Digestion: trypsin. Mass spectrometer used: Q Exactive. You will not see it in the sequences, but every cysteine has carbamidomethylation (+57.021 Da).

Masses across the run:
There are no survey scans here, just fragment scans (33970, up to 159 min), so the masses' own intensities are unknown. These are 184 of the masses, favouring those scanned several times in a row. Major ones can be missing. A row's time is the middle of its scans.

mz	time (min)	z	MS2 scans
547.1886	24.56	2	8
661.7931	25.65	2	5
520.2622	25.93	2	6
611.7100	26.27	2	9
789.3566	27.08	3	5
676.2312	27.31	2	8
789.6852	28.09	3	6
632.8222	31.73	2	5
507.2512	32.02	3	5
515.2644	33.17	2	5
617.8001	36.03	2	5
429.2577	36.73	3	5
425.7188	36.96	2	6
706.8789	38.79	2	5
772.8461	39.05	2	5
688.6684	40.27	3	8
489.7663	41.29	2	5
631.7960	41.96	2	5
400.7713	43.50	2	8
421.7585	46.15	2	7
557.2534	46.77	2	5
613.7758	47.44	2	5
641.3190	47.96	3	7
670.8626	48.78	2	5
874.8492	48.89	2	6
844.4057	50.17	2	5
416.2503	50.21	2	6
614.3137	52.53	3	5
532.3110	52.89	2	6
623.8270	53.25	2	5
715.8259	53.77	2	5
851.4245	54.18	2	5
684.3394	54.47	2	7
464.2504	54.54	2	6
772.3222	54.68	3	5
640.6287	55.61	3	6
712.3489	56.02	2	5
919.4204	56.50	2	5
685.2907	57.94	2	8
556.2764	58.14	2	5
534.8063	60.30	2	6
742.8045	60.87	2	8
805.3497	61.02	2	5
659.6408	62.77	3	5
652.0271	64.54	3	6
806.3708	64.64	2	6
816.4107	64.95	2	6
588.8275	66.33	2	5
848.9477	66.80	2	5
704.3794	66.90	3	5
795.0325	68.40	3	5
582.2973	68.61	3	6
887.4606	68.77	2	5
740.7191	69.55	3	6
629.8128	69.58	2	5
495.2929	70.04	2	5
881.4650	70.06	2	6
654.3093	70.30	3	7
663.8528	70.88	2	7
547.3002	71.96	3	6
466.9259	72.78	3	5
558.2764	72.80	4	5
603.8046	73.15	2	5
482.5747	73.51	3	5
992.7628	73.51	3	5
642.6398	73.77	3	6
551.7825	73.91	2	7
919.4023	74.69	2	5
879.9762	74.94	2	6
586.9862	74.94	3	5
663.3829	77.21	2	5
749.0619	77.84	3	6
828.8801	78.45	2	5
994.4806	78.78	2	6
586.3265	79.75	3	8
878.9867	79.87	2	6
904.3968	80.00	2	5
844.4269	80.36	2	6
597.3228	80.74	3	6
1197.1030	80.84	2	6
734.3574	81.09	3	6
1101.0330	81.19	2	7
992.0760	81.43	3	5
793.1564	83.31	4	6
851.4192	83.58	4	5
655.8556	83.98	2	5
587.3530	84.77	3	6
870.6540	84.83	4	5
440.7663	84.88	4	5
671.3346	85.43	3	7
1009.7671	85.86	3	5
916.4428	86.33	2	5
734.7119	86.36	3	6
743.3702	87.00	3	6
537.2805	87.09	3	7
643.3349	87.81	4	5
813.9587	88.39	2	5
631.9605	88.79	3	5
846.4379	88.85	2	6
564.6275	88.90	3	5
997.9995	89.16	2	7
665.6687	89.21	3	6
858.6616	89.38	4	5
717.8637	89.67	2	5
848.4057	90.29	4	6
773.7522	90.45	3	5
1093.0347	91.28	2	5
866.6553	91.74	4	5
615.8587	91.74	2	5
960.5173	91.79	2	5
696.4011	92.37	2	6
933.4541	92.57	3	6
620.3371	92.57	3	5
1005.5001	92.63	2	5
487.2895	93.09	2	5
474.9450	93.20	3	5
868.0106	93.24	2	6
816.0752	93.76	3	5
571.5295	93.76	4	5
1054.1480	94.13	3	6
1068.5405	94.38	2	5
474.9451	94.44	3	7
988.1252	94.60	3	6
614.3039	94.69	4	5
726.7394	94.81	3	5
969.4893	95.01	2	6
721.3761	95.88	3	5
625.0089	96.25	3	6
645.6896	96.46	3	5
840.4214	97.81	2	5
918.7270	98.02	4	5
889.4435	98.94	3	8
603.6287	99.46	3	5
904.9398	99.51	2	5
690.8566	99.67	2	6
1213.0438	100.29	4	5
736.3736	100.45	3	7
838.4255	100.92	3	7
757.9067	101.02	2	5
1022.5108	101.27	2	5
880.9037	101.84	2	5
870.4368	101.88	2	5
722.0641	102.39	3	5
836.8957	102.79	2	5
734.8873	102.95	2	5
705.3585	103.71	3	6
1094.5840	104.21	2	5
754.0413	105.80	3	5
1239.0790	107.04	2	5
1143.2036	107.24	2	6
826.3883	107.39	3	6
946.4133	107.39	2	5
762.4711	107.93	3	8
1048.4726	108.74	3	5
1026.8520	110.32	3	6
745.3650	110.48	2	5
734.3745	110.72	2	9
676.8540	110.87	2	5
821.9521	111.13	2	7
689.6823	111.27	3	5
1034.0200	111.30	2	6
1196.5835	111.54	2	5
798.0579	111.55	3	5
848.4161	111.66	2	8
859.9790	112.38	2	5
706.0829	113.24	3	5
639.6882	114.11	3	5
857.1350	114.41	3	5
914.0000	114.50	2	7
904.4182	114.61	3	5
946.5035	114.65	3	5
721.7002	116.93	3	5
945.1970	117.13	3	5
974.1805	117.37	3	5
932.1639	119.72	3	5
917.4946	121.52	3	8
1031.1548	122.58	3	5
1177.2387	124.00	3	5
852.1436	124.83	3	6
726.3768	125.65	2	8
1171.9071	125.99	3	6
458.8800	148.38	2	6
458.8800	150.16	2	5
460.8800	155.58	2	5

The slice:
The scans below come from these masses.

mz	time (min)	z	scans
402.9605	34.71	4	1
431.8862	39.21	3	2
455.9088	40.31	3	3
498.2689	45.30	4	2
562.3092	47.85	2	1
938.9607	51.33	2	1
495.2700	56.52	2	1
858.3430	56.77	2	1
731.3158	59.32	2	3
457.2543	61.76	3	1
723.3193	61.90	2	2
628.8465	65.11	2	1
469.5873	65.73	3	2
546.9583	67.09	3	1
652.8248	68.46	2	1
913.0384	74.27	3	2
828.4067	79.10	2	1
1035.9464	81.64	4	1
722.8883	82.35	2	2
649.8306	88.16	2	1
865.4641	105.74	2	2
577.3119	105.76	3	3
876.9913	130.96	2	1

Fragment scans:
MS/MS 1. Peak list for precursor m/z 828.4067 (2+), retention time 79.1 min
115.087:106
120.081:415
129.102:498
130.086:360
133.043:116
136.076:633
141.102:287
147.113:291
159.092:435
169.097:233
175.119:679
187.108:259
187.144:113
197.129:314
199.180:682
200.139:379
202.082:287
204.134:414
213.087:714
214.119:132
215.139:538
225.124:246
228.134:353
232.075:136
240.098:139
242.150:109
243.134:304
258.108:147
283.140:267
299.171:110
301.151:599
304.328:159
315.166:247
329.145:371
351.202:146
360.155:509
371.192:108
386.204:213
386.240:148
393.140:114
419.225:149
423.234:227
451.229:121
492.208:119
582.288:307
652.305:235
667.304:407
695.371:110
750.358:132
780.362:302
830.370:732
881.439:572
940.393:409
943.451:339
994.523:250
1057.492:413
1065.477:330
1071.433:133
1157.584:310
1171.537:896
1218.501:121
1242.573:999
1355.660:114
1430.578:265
Marked peaks: y1 (175.119); y3 (451.229); y5 (667.304); y6 (830.370); y7 (943.451); y8 (1057.492); y9 (1171.537); y10 (1242.573); y11 (1355.660); b2 (187.108); b3 (301.151); b2-H2O (169.097); b3-H2O (283.140); b6-NH3 (582.288); internal-NLA (299.171); internal-SNL (315.166); internal-SNLA (386.204); imm. F (120.081); imm. Y (136.076)
Putative IDs: {"VSNLANNIYSEFER": "near certain"}
Apparently also in the isolation window: IIPDFMCQGGDFTR (2+), giving y3 (423.234); y6 (652.305); y7 (780.362); y8 (940.393); y9 (1071.433); y10 (1218.501); y12 (1430.578)

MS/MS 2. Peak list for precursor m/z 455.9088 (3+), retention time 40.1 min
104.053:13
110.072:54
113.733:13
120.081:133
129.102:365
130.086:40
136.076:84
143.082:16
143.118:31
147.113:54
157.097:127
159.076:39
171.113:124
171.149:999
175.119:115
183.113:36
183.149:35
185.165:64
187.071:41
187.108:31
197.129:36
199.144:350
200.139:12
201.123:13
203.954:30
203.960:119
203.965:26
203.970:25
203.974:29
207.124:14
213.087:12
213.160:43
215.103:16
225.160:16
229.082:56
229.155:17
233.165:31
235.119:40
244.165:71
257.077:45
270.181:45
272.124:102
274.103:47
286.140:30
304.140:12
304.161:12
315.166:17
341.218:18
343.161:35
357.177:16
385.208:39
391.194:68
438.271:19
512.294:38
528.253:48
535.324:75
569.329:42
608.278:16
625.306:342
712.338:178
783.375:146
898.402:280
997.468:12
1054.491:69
Marked peaks: y1 (175.119); y2 (304.161); y3 (391.194); y4 (528.253); y5 (625.306); y6 (712.338); y7 (783.375); y8 (898.402); y9 (997.468); y10 (1054.491); b2 (199.144); y5-NH3 (608.278); a2 (171.149); internal-GV-CO (129.102); internal-LG-CO (143.118); internal-GV (157.097); internal-AS (159.076); internal-LG (171.113); internal-VL-CO (185.165); internal-DA (187.071); internal-VD-CO (187.108); internal-PH-CO (207.124); internal-VL (213.160); internal-VD (215.103); internal-PH (235.119); internal-VLG (270.181); internal-GVD (272.124); internal-DAS (274.103); internal-VDA (286.140); internal-GVDA (343.161); internal-LGVD (385.208); imm. H (110.072)
Putative IDs: {"VVLGVDASPHSER": "near certain"}

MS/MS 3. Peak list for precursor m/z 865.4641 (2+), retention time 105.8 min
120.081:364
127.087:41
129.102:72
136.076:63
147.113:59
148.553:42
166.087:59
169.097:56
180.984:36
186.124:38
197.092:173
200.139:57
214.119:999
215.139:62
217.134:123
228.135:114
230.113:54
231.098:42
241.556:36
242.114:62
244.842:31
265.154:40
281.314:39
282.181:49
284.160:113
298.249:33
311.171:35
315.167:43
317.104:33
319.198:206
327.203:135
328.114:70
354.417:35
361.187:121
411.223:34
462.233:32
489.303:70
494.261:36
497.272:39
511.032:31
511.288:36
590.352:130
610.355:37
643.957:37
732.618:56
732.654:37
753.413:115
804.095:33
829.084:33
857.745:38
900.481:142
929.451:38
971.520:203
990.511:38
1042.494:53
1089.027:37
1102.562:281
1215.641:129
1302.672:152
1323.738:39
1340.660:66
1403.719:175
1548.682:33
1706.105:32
Marked peaks: y1 (147.113); y3 (319.198); y5 (489.303); y6 (590.352); y7 (753.413); y8 (900.481); y9 (971.520); y10 (1102.562); y11 (1215.641); y12 (1302.672); y13 (1403.719); b2 (214.119); b3 (327.203); y1-H2O (129.102); y2-H2O (200.139); b2-NH3 (197.092); b4-NH3 (411.223); b5-H2O (497.272); b6-H2O (610.355); a2 (186.124); internal-IT (215.139); internal-NI (228.135); imm. F (120.081); imm. Y (136.076)
Putative IDs: {"VNITSIMAFYTGITAK": "near certain"}

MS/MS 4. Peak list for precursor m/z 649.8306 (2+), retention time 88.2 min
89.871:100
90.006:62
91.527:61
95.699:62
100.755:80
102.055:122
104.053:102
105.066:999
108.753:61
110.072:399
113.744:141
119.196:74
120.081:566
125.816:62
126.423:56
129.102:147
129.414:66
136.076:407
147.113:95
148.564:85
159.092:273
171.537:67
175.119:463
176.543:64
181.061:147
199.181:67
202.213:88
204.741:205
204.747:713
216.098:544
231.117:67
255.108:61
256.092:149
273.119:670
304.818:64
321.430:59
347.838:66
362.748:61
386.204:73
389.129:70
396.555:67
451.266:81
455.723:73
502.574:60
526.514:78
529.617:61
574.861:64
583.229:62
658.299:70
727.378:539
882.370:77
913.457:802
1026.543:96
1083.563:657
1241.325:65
Marked peaks: y1 (175.119); y3 (451.266); y5 (727.378); y6 (913.457); y7 (1026.543); y8 (1083.563); b2 (216.098); b3 (273.119); b4 (386.204); b3-H2O (255.108); b3-NH3 (256.092); imm. E (102.055); imm. F (120.081); imm. Y (136.076); imm. W (159.092)
Putative IDs: {"SQGLWFELYR": "near certain"}

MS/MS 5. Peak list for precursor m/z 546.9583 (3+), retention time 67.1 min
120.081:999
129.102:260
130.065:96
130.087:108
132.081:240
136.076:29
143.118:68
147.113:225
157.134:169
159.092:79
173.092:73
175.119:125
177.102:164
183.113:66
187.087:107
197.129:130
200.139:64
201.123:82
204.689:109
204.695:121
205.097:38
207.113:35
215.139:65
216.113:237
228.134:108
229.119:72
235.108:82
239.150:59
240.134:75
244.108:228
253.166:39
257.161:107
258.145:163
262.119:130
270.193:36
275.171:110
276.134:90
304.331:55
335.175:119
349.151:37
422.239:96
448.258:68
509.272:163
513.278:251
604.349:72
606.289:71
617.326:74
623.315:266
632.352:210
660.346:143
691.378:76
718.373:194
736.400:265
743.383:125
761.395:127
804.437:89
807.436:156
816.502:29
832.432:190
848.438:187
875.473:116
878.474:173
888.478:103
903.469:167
Marked peaks: y1 (147.113); y2 (275.171); y3 (422.239); y4 (509.272); y5 (623.315); y6 (736.400); y7 (807.436); y8 (878.474); b2 (270.193); b4 (513.278); b5 (660.346); b6 (761.395); b7 (832.432); b8 (903.469); y1-H2O (129.102); y1-NH3 (130.087); y2-H2O (257.161); y2-NH3 (258.145); y5-NH3 (606.289); b2-NH3 (253.166); b6-H2O (743.383); a5 (632.352); a7 (804.437); a8 (875.473); internal-TA (173.092); internal-LN-CO (200.139); internal-SF-CO (207.113); internal-LN (228.134); internal-SF (235.108); internal-NF (262.119); internal-FQ (276.134); internal-NSF (349.151); imm. F (120.081)
Putative IDs: {"LRENFTAALNSFQK": "near certain"}

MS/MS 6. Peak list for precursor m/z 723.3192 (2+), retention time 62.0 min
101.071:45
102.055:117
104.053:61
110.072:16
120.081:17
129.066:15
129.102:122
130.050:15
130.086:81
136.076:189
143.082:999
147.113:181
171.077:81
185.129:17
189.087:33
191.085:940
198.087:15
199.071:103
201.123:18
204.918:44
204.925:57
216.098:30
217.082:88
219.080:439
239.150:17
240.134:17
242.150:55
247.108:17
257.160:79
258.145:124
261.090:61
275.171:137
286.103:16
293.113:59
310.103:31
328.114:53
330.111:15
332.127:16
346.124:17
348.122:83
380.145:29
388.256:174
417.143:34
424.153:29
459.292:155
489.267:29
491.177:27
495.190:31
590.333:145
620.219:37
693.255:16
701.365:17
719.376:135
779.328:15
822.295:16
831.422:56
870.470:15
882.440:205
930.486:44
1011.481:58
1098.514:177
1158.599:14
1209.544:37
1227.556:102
Marked peaks: y1 (147.113); y2 (275.171); y3 (388.256); y4 (459.292); y5 (590.333); y6 (719.376); y7 (882.440); y8 (1011.481); y9 (1098.514); y10 (1227.556); b2 (219.080); b3 (348.122); y1-H2O (129.102); y1-NH3 (130.086); y2-H2O (257.160); y2-NH3 (258.145); y6-H2O (701.365); y10-H2O (1209.544); b3-H2O (330.111); b4-H2O (417.143); a2 (191.085); internal-AL (185.129); internal-ES-CO (189.087); internal-ES-H2O (199.071); internal-ES (217.082); internal-LQ (242.150); internal-ME (261.090); internal-EY (293.113); internal-ESE-H2O (328.114); internal-EMA (332.127); internal-ESE (346.124); internal-SEY (380.145); internal-YEM (424.153); internal-YEMA (495.190); imm. Q (101.071); imm. E (102.055); imm. M (104.053); imm. Y (136.076)
Putative IDs: {"SMESEYEMALQK": "near certain"}

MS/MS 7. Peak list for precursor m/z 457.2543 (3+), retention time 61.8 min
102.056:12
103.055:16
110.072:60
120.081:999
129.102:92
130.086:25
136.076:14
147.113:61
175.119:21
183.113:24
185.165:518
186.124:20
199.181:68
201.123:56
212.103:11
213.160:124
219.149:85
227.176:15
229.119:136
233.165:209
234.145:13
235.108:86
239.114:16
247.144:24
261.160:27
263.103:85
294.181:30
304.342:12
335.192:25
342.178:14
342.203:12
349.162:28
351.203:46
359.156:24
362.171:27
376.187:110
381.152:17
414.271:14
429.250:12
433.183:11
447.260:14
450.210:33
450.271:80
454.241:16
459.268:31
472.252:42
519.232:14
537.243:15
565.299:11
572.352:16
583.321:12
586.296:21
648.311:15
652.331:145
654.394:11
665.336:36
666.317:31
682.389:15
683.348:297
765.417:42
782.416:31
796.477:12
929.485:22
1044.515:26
Marked peaks: y1 (147.113); y2 (234.145); y3 (335.192); y4 (472.252); y5 (586.296); y6 (683.348); y6++ (342.178); y7 (782.416); y8 (929.485); y9 (1044.515); b2 (213.160); y1-H2O (129.102); y1-NH3 (130.086); y4-H2O (454.241); y6-H2O (665.336); y6-NH3 (666.317); a2 (185.165); internal-IL-CO (199.181); internal-LD-CO (201.123); internal-PN (212.103); internal-FV-CO (219.149); internal-IL (227.176); internal-LD (229.119); internal-DF-CO (235.108); internal-HT (239.114); internal-FV (247.144); internal-DF (263.103); internal-ILD (342.203); internal-PNH (349.162); internal-DFV (362.171); internal-LDF (376.187); internal-PNHT (450.210); internal-PNHTS (537.243); imm. H (110.072); imm. F (120.081)
Putative IDs: {"VILDFVPNHTSK": "near certain"}
Apparently also in the isolation window: FLSDVGFK (2+), giving b2 (261.160); y2 (294.181); y3 (351.203); y4 (450.271); y5 (565.299); y6 (652.331); y7 (765.417)

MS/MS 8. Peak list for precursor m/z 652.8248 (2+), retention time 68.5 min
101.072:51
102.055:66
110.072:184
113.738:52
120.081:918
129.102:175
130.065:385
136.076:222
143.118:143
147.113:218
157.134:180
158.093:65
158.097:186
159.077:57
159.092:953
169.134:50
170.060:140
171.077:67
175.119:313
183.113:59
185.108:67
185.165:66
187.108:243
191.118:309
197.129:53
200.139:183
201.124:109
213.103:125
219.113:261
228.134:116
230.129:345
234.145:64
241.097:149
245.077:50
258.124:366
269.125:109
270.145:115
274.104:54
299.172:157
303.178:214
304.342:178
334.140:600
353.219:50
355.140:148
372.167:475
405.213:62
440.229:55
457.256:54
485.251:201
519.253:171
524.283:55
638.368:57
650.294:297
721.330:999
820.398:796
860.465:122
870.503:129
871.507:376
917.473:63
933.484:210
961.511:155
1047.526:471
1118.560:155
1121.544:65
Marked peaks: y1 (175.119); y2 (303.178); y4 (519.253); y5 (650.294); y6 (721.330); y7 (820.398); y8 (933.484); y9 (1047.526); y10 (1118.560); b2 (258.124); b3 (372.167); b4 (485.251); y1-NH3 (158.093); b3-NH3 (355.140); a2 (230.129); a4 (457.256); internal-NL-CO (200.139); internal-NL (228.134); internal-ANL (299.172); imm. Q (101.072); imm. E (102.055); imm. W (159.092)
Putative IDs: {"WANLVAMSEQR": "near certain"}

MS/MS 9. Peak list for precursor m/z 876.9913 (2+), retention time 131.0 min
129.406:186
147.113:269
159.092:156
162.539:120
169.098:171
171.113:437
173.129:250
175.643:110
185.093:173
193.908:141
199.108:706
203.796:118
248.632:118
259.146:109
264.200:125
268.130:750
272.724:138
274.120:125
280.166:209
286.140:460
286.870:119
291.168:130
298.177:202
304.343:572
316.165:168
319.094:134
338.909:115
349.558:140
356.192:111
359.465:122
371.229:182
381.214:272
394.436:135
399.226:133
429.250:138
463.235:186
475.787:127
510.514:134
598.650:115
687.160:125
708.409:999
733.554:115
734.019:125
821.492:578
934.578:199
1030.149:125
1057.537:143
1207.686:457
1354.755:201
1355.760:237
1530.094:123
Marked peaks: y1 (147.113); y6 (708.409); y7 (821.492); y8 (934.578); y10 (1207.686); y11 (1354.755); b2 (199.108); b3 (286.140); b4 (399.226); b3-H2O (268.130); b4-H2O (381.214); a2 (171.113); a4 (371.229); internal-PA (169.098); internal-PS (185.093); internal-SW (274.120); internal-PSI-H2O (280.166); internal-PSI (298.177); internal-PAF (316.165); internal-LPAF (429.250); internal-PAFF (463.235); imm. W (159.092); y11 iso1 (1355.760)
Putative IDs: {"TPSIFSWILPAFFVK": "near certain"}

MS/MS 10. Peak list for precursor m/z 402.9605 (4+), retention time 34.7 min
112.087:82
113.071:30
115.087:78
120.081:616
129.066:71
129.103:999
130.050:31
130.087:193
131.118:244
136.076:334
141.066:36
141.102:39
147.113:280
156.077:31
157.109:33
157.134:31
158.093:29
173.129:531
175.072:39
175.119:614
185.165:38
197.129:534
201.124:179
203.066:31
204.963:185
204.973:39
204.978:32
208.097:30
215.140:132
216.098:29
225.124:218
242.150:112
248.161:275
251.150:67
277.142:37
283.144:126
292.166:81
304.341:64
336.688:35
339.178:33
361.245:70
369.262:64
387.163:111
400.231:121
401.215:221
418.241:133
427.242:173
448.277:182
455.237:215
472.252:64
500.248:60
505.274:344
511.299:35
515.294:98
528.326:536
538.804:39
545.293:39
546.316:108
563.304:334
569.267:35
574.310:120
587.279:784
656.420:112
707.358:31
Marked peaks: y1 (175.119); y3 (401.215); y7++ (455.237); b2 (201.124); b4 (472.252); b5 (587.279); y1-H2O (157.109); y1-NH3 (158.093); y5-NH3++ (339.178); b5-H2O (569.267); a2 (173.129); internal-RDD (387.163); internal-LRDD (500.248); imm. R-NH3 (112.087)
Putative IDs: {"SLRDDISQHRPER": "near certain"}

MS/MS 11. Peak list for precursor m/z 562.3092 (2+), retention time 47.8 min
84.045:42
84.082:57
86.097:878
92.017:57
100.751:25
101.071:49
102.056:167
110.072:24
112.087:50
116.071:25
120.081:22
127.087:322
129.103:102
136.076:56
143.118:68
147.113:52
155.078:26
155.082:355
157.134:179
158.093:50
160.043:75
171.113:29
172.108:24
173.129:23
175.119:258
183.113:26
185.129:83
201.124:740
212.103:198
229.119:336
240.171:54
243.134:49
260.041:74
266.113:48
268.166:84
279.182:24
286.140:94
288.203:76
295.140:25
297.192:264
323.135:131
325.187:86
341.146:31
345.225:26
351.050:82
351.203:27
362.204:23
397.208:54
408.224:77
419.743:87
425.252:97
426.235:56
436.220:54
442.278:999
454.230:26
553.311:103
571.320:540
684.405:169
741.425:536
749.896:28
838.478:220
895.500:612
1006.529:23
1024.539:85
Marked peaks: y1 (175.119); y2 (288.203); y3 (345.225); y4 (442.278); y5 (571.320); y6 (684.405); y7 (741.425); y8 (838.478); y8++ (419.743); y9 (895.500); y10 (1024.539); b2 (229.119); b3 (286.140); y1-NH3 (158.093); y4-NH3 (425.252); y10-H2O (1006.529); a2 (201.124); internal-GP-CO (127.087); internal-GI-CO (143.118); internal-GP (155.082); internal-GI (171.113); internal-GPG (212.103); internal-IE (243.134); internal-PGI (268.166); internal-GPGI (325.187); internal-EGPG (341.146); internal-PGIE (397.208); imm. E-H2O (84.045); imm. L/I (86.097); imm. E (102.056); imm. R-NH3 (112.087)
Putative IDs: {"VEGPGIEPGIR": "near certain"}

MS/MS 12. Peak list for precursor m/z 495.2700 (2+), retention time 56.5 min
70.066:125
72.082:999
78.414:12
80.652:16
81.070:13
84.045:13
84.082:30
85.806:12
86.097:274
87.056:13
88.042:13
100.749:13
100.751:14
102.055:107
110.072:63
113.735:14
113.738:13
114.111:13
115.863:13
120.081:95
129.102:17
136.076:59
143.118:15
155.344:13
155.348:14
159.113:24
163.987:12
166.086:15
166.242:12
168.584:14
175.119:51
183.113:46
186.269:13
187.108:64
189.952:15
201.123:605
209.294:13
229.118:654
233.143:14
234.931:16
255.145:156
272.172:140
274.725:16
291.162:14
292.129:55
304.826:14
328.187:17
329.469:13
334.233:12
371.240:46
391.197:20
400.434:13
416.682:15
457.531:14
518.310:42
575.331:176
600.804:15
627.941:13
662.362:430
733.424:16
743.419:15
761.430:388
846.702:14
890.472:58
Marked peaks: y1 (175.119); y2 (272.172); y3 (371.240); y4 (518.310); y5 (575.331); y6 (662.362); y7 (761.430); y8 (890.472); b2 (229.118); b3 (328.187); y2-NH3 (255.145); y7-H2O (743.419); a2 (201.123); internal-VS-CO (159.113); internal-VS (187.108); internal-SGF (292.129); internal-VSGF (391.197); imm. P (70.066); imm. V (72.082); imm. E-H2O (84.045); imm. E (102.055); imm. F (120.081)
Putative IDs: {"VEVSGFVPR": "very likely"}

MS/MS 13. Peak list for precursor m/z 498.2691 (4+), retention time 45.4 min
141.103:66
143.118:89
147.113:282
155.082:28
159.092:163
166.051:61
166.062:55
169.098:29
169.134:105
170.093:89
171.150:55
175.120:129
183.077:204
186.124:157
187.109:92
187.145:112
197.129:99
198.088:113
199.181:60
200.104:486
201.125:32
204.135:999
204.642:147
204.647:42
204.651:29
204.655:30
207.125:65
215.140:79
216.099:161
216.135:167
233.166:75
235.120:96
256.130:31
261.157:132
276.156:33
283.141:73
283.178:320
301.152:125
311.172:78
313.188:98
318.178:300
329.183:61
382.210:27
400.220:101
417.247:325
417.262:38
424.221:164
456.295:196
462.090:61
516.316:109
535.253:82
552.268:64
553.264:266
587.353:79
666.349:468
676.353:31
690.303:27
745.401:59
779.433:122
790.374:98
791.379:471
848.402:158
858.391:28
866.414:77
Marked peaks: y1 (147.113); y2 (204.135); y3 (318.178); y4 (417.247); y5 (516.316); y6 (587.353); b2 (200.104); b3 (313.188); b4 (400.220); y2-H2O (186.124); y2-NH3 (187.109); y3-NH3 (301.152); b2-NH3 (183.077); b4-H2O (382.210); internal-QIS-H2O (311.172); internal-QIS (329.183); imm. W (159.092)
Putative IDs: {"AQISKPAPHWEGTAVVNGK": "near certain"}

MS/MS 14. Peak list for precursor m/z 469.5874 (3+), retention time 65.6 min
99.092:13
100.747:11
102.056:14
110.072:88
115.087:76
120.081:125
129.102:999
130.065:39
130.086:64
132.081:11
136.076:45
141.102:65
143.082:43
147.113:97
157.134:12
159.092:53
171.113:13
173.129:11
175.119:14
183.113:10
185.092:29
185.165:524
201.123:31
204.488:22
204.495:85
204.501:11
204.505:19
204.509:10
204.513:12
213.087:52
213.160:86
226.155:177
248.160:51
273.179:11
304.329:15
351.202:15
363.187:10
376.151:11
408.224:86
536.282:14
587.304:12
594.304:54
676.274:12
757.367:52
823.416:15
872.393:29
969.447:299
Marked peaks: y1 (147.113); y3 (351.202); y4 (408.224); y5 (594.304); y6 (757.367); y7 (872.393); y8 (969.447); b2 (213.160); y1-H2O (129.102); y1-NH3 (130.086); a2 (185.165); internal-PD-CO (185.092); internal-PD (213.087); internal-PK (226.155); internal-PDY (376.151); internal-PDYWGG (676.274); imm. F (120.081); imm. Y (136.076); imm. W (159.092)
Putative IDs: {"VIPKPDYWGGFK": "near certain"}

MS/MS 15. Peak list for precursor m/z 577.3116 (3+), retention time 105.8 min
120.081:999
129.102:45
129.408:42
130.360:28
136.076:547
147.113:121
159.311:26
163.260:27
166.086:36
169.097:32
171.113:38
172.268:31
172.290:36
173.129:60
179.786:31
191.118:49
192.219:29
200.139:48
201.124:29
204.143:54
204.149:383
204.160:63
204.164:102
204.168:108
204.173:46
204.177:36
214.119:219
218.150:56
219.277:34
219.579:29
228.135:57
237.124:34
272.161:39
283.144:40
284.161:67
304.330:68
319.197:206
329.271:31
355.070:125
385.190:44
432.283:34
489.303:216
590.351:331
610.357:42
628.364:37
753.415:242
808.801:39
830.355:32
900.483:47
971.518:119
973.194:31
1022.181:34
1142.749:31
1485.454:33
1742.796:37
Same neutral mass as scan 3, in a different charge state and at about the same time. Shared peaks include scan 3's b2, y1, y3, y5, y6, y7, y8 and y9.
Marked peaks: y1 (147.113); y2 (218.150); y3 (319.197); y4 (432.283); y5 (489.303); y6 (590.351); y7 (753.415); y8 (900.483); y9 (971.518); b2 (214.119); b6 (628.364); y1-H2O (129.102); y2-H2O (200.139); y2-NH3 (201.124); b6-H2O (610.357); internal-GI (171.113); internal-NI (228.135); internal-TGI (272.161); imm. F (120.081); imm. Y (136.076)
Putative IDs: {"VNITSIMAFYTGITAK": "near certain"}

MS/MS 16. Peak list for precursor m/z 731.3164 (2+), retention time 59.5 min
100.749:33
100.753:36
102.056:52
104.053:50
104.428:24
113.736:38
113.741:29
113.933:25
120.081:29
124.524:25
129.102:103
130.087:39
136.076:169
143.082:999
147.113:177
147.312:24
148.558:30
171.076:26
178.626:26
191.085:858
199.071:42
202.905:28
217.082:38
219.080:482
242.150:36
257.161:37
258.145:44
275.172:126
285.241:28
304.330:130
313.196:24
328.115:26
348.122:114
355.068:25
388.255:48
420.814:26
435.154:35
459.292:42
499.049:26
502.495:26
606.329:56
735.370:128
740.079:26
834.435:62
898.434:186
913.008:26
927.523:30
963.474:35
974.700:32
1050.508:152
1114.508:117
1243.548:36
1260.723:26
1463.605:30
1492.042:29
Against scan 6, the neutral mass is about 15.99 Da heavier. The peaks in common include scan 6's b2, b3, y1, y2, y3 and y4. Shifted by that mass: scan 6's y5 to 606.329, y6 to 735.370, y7 to 898.434, y9 to 1114.508, y10 to 1243.548.
Marked peaks: y1 (147.113); y2 (275.172); y3 (388.255); y4 (459.292); y5 (606.329); y6 (735.370); y7 (898.434); y9 (1114.508); y10 (1243.548); b2 (219.080); b3 (348.122); b4 (435.154); y1-H2O (129.102); y1-NH3 (130.087); y2-H2O (257.161); y2-NH3 (258.145); y7-CH4SO (834.435); y8-CH4SO (963.474); y9-CH4SO (1050.508); a2 (191.085); internal-ES-H2O (199.071); internal-ES (217.082); internal-LQ (242.150); imm. E (102.056); imm. M (104.053); imm. Y (136.076)
Putative IDs: {"SMESEYEM[Oxidation]ALQK": "near certain"}

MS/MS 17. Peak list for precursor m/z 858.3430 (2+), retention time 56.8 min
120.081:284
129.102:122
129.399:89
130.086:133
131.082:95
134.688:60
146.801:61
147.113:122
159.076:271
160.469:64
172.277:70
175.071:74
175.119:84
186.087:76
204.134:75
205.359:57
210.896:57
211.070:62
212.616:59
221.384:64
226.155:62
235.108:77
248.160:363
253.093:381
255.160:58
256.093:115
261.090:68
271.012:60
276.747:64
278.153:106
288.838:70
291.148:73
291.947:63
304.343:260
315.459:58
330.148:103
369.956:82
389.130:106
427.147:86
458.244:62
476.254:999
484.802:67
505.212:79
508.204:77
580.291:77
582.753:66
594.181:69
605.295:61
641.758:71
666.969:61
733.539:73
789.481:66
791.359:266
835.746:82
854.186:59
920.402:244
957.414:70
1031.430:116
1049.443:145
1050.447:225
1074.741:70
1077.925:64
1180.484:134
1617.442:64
Marked peaks: y1 (147.113); y2 (248.160); y4 (476.254); y5 (605.295); y7 (791.359); y8 (920.402); y9 (1049.443); y10 (1180.484); b2 (159.076); b4 (389.130); y1-H2O (129.102); y1-NH3 (130.086); y4-H2O (458.244); y9-H2O (1031.430); b3-H2O (256.093); a2 (131.082); internal-ME (261.090); internal-PMT (330.148); imm. F (120.081)
Putative IDs: {"ASDDFMEEGEEPMTK": "near certain"}

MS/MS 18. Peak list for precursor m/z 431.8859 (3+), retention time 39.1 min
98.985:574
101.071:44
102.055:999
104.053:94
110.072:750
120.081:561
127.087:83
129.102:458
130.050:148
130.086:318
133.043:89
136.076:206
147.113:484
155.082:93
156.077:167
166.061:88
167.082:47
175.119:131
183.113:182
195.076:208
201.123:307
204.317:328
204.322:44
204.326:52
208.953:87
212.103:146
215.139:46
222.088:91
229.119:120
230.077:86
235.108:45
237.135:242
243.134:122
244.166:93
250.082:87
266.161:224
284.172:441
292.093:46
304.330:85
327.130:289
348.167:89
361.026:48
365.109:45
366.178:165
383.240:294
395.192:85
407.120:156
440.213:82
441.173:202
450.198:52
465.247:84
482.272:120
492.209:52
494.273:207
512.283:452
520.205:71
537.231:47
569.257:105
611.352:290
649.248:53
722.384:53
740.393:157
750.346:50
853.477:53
Marked peaks: y1 (147.113); y2 (284.172); y3 (383.240); y4 (512.283); y5 (611.352); y6 (740.393); y7 (853.477); b2 (212.103); b4 (441.173); y1-H2O (129.102); y1-NH3 (130.086); y2-H2O (266.161); y4-H2O (494.273); y6-H2O (722.384); b2-NH3 (195.076); b5-NH3 (537.231); internal-PND (327.130); internal-EVH-H2O (348.167); internal-EVH (366.178); internal-PNDL (440.213); internal-VEVH (465.247); internal-PNDLE (569.257); imm. E (102.055); imm. H (110.072)
Putative IDs: {"NPNDLEVEVHK": "near certain"}

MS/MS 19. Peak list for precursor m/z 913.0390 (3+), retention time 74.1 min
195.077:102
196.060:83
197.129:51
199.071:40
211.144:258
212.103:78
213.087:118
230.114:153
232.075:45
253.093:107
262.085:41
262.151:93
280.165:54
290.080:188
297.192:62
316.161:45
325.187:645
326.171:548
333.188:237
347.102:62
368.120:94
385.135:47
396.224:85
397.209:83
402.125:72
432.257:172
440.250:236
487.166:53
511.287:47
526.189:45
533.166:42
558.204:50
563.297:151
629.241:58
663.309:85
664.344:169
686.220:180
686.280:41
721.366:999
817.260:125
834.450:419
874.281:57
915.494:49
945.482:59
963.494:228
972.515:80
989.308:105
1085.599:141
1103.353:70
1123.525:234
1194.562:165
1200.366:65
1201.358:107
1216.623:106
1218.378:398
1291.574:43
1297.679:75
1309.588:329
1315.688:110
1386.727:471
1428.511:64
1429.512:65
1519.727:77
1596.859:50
Marked peaks: y2 (262.151); y3 (333.188); y4 (432.257); y5 (563.297); y6 (664.344); y7 (721.366); y8 (834.450); y9 (963.494); y10 (1123.525); y11 (1194.562); y12 (1309.588); y14 (1519.727); b2 (253.093); b3 (368.120); b5 (526.189); b6 (686.220); b7 (817.260); b8 (874.281); b9 (989.308); b10 (1103.353); b11 (1218.378); b13 (1428.511); y3-NH3 (316.161); y9-H2O (945.482); y12-H2O (1291.574); b11-H2O (1200.366); b11-NH3 (1201.358); internal-PI (211.144); internal-DP (213.087); internal-AC (232.075); internal-CE-CO (262.085); internal-CE (290.080); internal-DPI (326.171); internal-DAC (347.102); internal-PIDA (397.209); internal-GDND (402.125); internal-PIDACE (686.280); b13 iso1 (1429.512)
Putative IDs: {"DHDTGCMGDNDPIDACEIGTMVASR": "near certain"}

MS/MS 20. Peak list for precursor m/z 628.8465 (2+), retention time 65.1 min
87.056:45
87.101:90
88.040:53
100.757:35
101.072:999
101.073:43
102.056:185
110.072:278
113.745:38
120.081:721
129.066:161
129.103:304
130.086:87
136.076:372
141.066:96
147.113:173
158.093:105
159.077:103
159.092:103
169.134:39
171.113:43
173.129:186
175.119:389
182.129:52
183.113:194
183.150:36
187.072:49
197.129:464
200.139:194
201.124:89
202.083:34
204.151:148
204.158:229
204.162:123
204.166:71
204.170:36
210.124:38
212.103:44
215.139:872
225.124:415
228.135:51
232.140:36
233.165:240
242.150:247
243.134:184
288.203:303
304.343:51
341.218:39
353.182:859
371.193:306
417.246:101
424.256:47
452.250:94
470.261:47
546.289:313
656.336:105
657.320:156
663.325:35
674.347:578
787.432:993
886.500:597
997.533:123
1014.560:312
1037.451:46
Marked peaks: y1 (175.119); y2 (288.203); y3 (417.246); y4 (546.289); y5 (674.347); y6 (787.432); y7 (886.500); y8 (1014.560); b2 (243.134); b3 (371.193); b4 (470.261); y1-NH3 (158.093); y5-H2O (656.336); y5-NH3 (657.320); y8-NH3 (997.533); b2-H2O (225.124); b3-H2O (353.182); b4-H2O (452.250); a1 (102.056); a2 (215.139); internal-QV-CO (200.139); internal-QV (228.135); internal-IQ (242.150); internal-IQV (341.218); imm. Q (101.072)
Putative IDs: {"EIQVLQEELR": "near certain"}

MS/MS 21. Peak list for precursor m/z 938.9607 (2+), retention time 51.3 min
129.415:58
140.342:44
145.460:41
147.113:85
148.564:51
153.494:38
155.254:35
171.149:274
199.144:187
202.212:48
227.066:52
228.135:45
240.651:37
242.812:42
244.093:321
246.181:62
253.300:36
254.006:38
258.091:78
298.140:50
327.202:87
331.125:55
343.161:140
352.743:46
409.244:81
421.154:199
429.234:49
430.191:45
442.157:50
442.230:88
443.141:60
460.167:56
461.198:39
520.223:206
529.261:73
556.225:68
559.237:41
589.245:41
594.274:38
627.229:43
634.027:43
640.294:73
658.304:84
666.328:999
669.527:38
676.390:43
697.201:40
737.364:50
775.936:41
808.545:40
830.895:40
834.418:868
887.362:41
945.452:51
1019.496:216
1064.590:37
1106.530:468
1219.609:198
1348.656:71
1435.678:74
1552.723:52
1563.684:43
Marked peaks: y1 (147.113); y2 (246.181); y3 (409.244); y5 (666.328); y6 (737.364); y7 (834.418); y9 (1019.496); y10 (1106.530); y11 (1219.609); y12 (1348.656); y13 (1435.678); b2 (199.144); b3 (327.202); b4 (442.230); b5 (529.261); b6 (658.304); y8-NH3 (945.452); b6-H2O (640.294); a2 (171.149); internal-VQ (228.135); internal-QD (244.093); internal-PC (258.091); internal-QDS (331.125); internal-VQD (343.161); internal-PCY (421.154); internal-VQDS (430.191); internal-QDSE (460.167); internal-PCYV (520.223); internal-PAPCY (589.245)
Putative IDs: {"VVQDSELSGQPAPCYVK": "near certain"}

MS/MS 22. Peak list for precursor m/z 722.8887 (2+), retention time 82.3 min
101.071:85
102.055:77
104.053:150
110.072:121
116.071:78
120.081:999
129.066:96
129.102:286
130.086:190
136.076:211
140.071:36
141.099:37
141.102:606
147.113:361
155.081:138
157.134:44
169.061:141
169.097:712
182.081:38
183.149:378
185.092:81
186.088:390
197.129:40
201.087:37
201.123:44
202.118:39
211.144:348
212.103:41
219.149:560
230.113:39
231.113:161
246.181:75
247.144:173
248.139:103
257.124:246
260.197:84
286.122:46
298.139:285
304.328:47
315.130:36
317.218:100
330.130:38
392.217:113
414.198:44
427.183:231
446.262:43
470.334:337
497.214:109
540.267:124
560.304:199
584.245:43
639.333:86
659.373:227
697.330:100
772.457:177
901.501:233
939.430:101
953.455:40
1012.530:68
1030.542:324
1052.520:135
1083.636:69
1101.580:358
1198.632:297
Marked peaks: y1 (147.113); y2 (246.181); y3 (317.218); y4 (446.262); y5 (560.304); y6 (659.373); y7 (772.457); y8 (901.501); y9 (1030.542); y10 (1101.580); y11 (1198.632); b2 (247.144); y1-H2O (129.102); y1-NH3 (130.086); y9-H2O (1012.530); a2 (219.149); internal-PAE (298.139); internal-NEA (315.130); internal-AEE (330.130); internal-VNEA (414.198); internal-PAEE (427.183); internal-PAEEL (540.267); internal-PAEELV (639.333); imm. E (102.055); imm. F (120.081)
Putative IDs: {"VFPAEELVNEAVK": "near certain"}

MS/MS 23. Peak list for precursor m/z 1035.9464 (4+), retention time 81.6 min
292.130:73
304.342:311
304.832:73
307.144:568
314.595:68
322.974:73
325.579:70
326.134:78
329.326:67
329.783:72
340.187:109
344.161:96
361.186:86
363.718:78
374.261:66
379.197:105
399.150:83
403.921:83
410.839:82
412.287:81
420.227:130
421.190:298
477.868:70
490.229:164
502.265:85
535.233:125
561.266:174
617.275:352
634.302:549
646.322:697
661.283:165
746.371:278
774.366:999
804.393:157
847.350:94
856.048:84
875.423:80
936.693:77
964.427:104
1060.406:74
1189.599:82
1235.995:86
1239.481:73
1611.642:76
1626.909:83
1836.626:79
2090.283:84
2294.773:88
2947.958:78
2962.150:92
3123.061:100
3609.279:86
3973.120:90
Marked peaks: y2 (307.144); y3 (420.227); y5 (646.322); y7 (804.393); y8 (964.427); y10 (1239.481); b3 (421.190); b4 (535.233); b5 (634.302); b5-NH3 (617.275); internal-PEI (340.187); internal-FNV (361.186); internal-PTYQ (490.229); internal-PTYQA (561.266)
Putative IDs: {"CLFNVPTYQALNSYCGNGIREEGEECDCGTPEICK": "very likely"}

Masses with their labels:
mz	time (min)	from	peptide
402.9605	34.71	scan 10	SLRDDISQHRPER
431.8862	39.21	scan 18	NPNDLEVEVHK
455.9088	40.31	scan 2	VVLGVDASPHSER
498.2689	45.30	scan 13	AQISKPAPHWEGTAVVNGK
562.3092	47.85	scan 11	VEGPGIEPGIR
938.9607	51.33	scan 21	VVQDSELSGQPAPCYVK
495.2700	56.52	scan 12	VEVSGFVPR
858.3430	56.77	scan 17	ASDDFMEEGEEPMTK
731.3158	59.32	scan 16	SMESEYEM[Oxidation]ALQK
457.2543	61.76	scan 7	VILDFVPNHTSK
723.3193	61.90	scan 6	SMESEYEMALQK
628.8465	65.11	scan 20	EIQVLQEELR
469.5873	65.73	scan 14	VIPKPDYWGGFK
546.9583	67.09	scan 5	LRENFTAALNSFQK
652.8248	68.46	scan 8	WANLVAMSEQR
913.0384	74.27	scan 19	DHDTGCMGDNDPIDACEIGTMVASR
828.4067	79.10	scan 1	VSNLANNIYSEFER
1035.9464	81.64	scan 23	CLFNVPTYQALNSYCGNGIREEGEECDCGTPEICK
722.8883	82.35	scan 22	VFPAEELVNEAVK
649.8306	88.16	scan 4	SQGLWFELYR
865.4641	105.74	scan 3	VNITSIMAFYTGITAK
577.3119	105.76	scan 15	VNITSIMAFYTGITAK
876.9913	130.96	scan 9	TPSIFSWILPAFFVK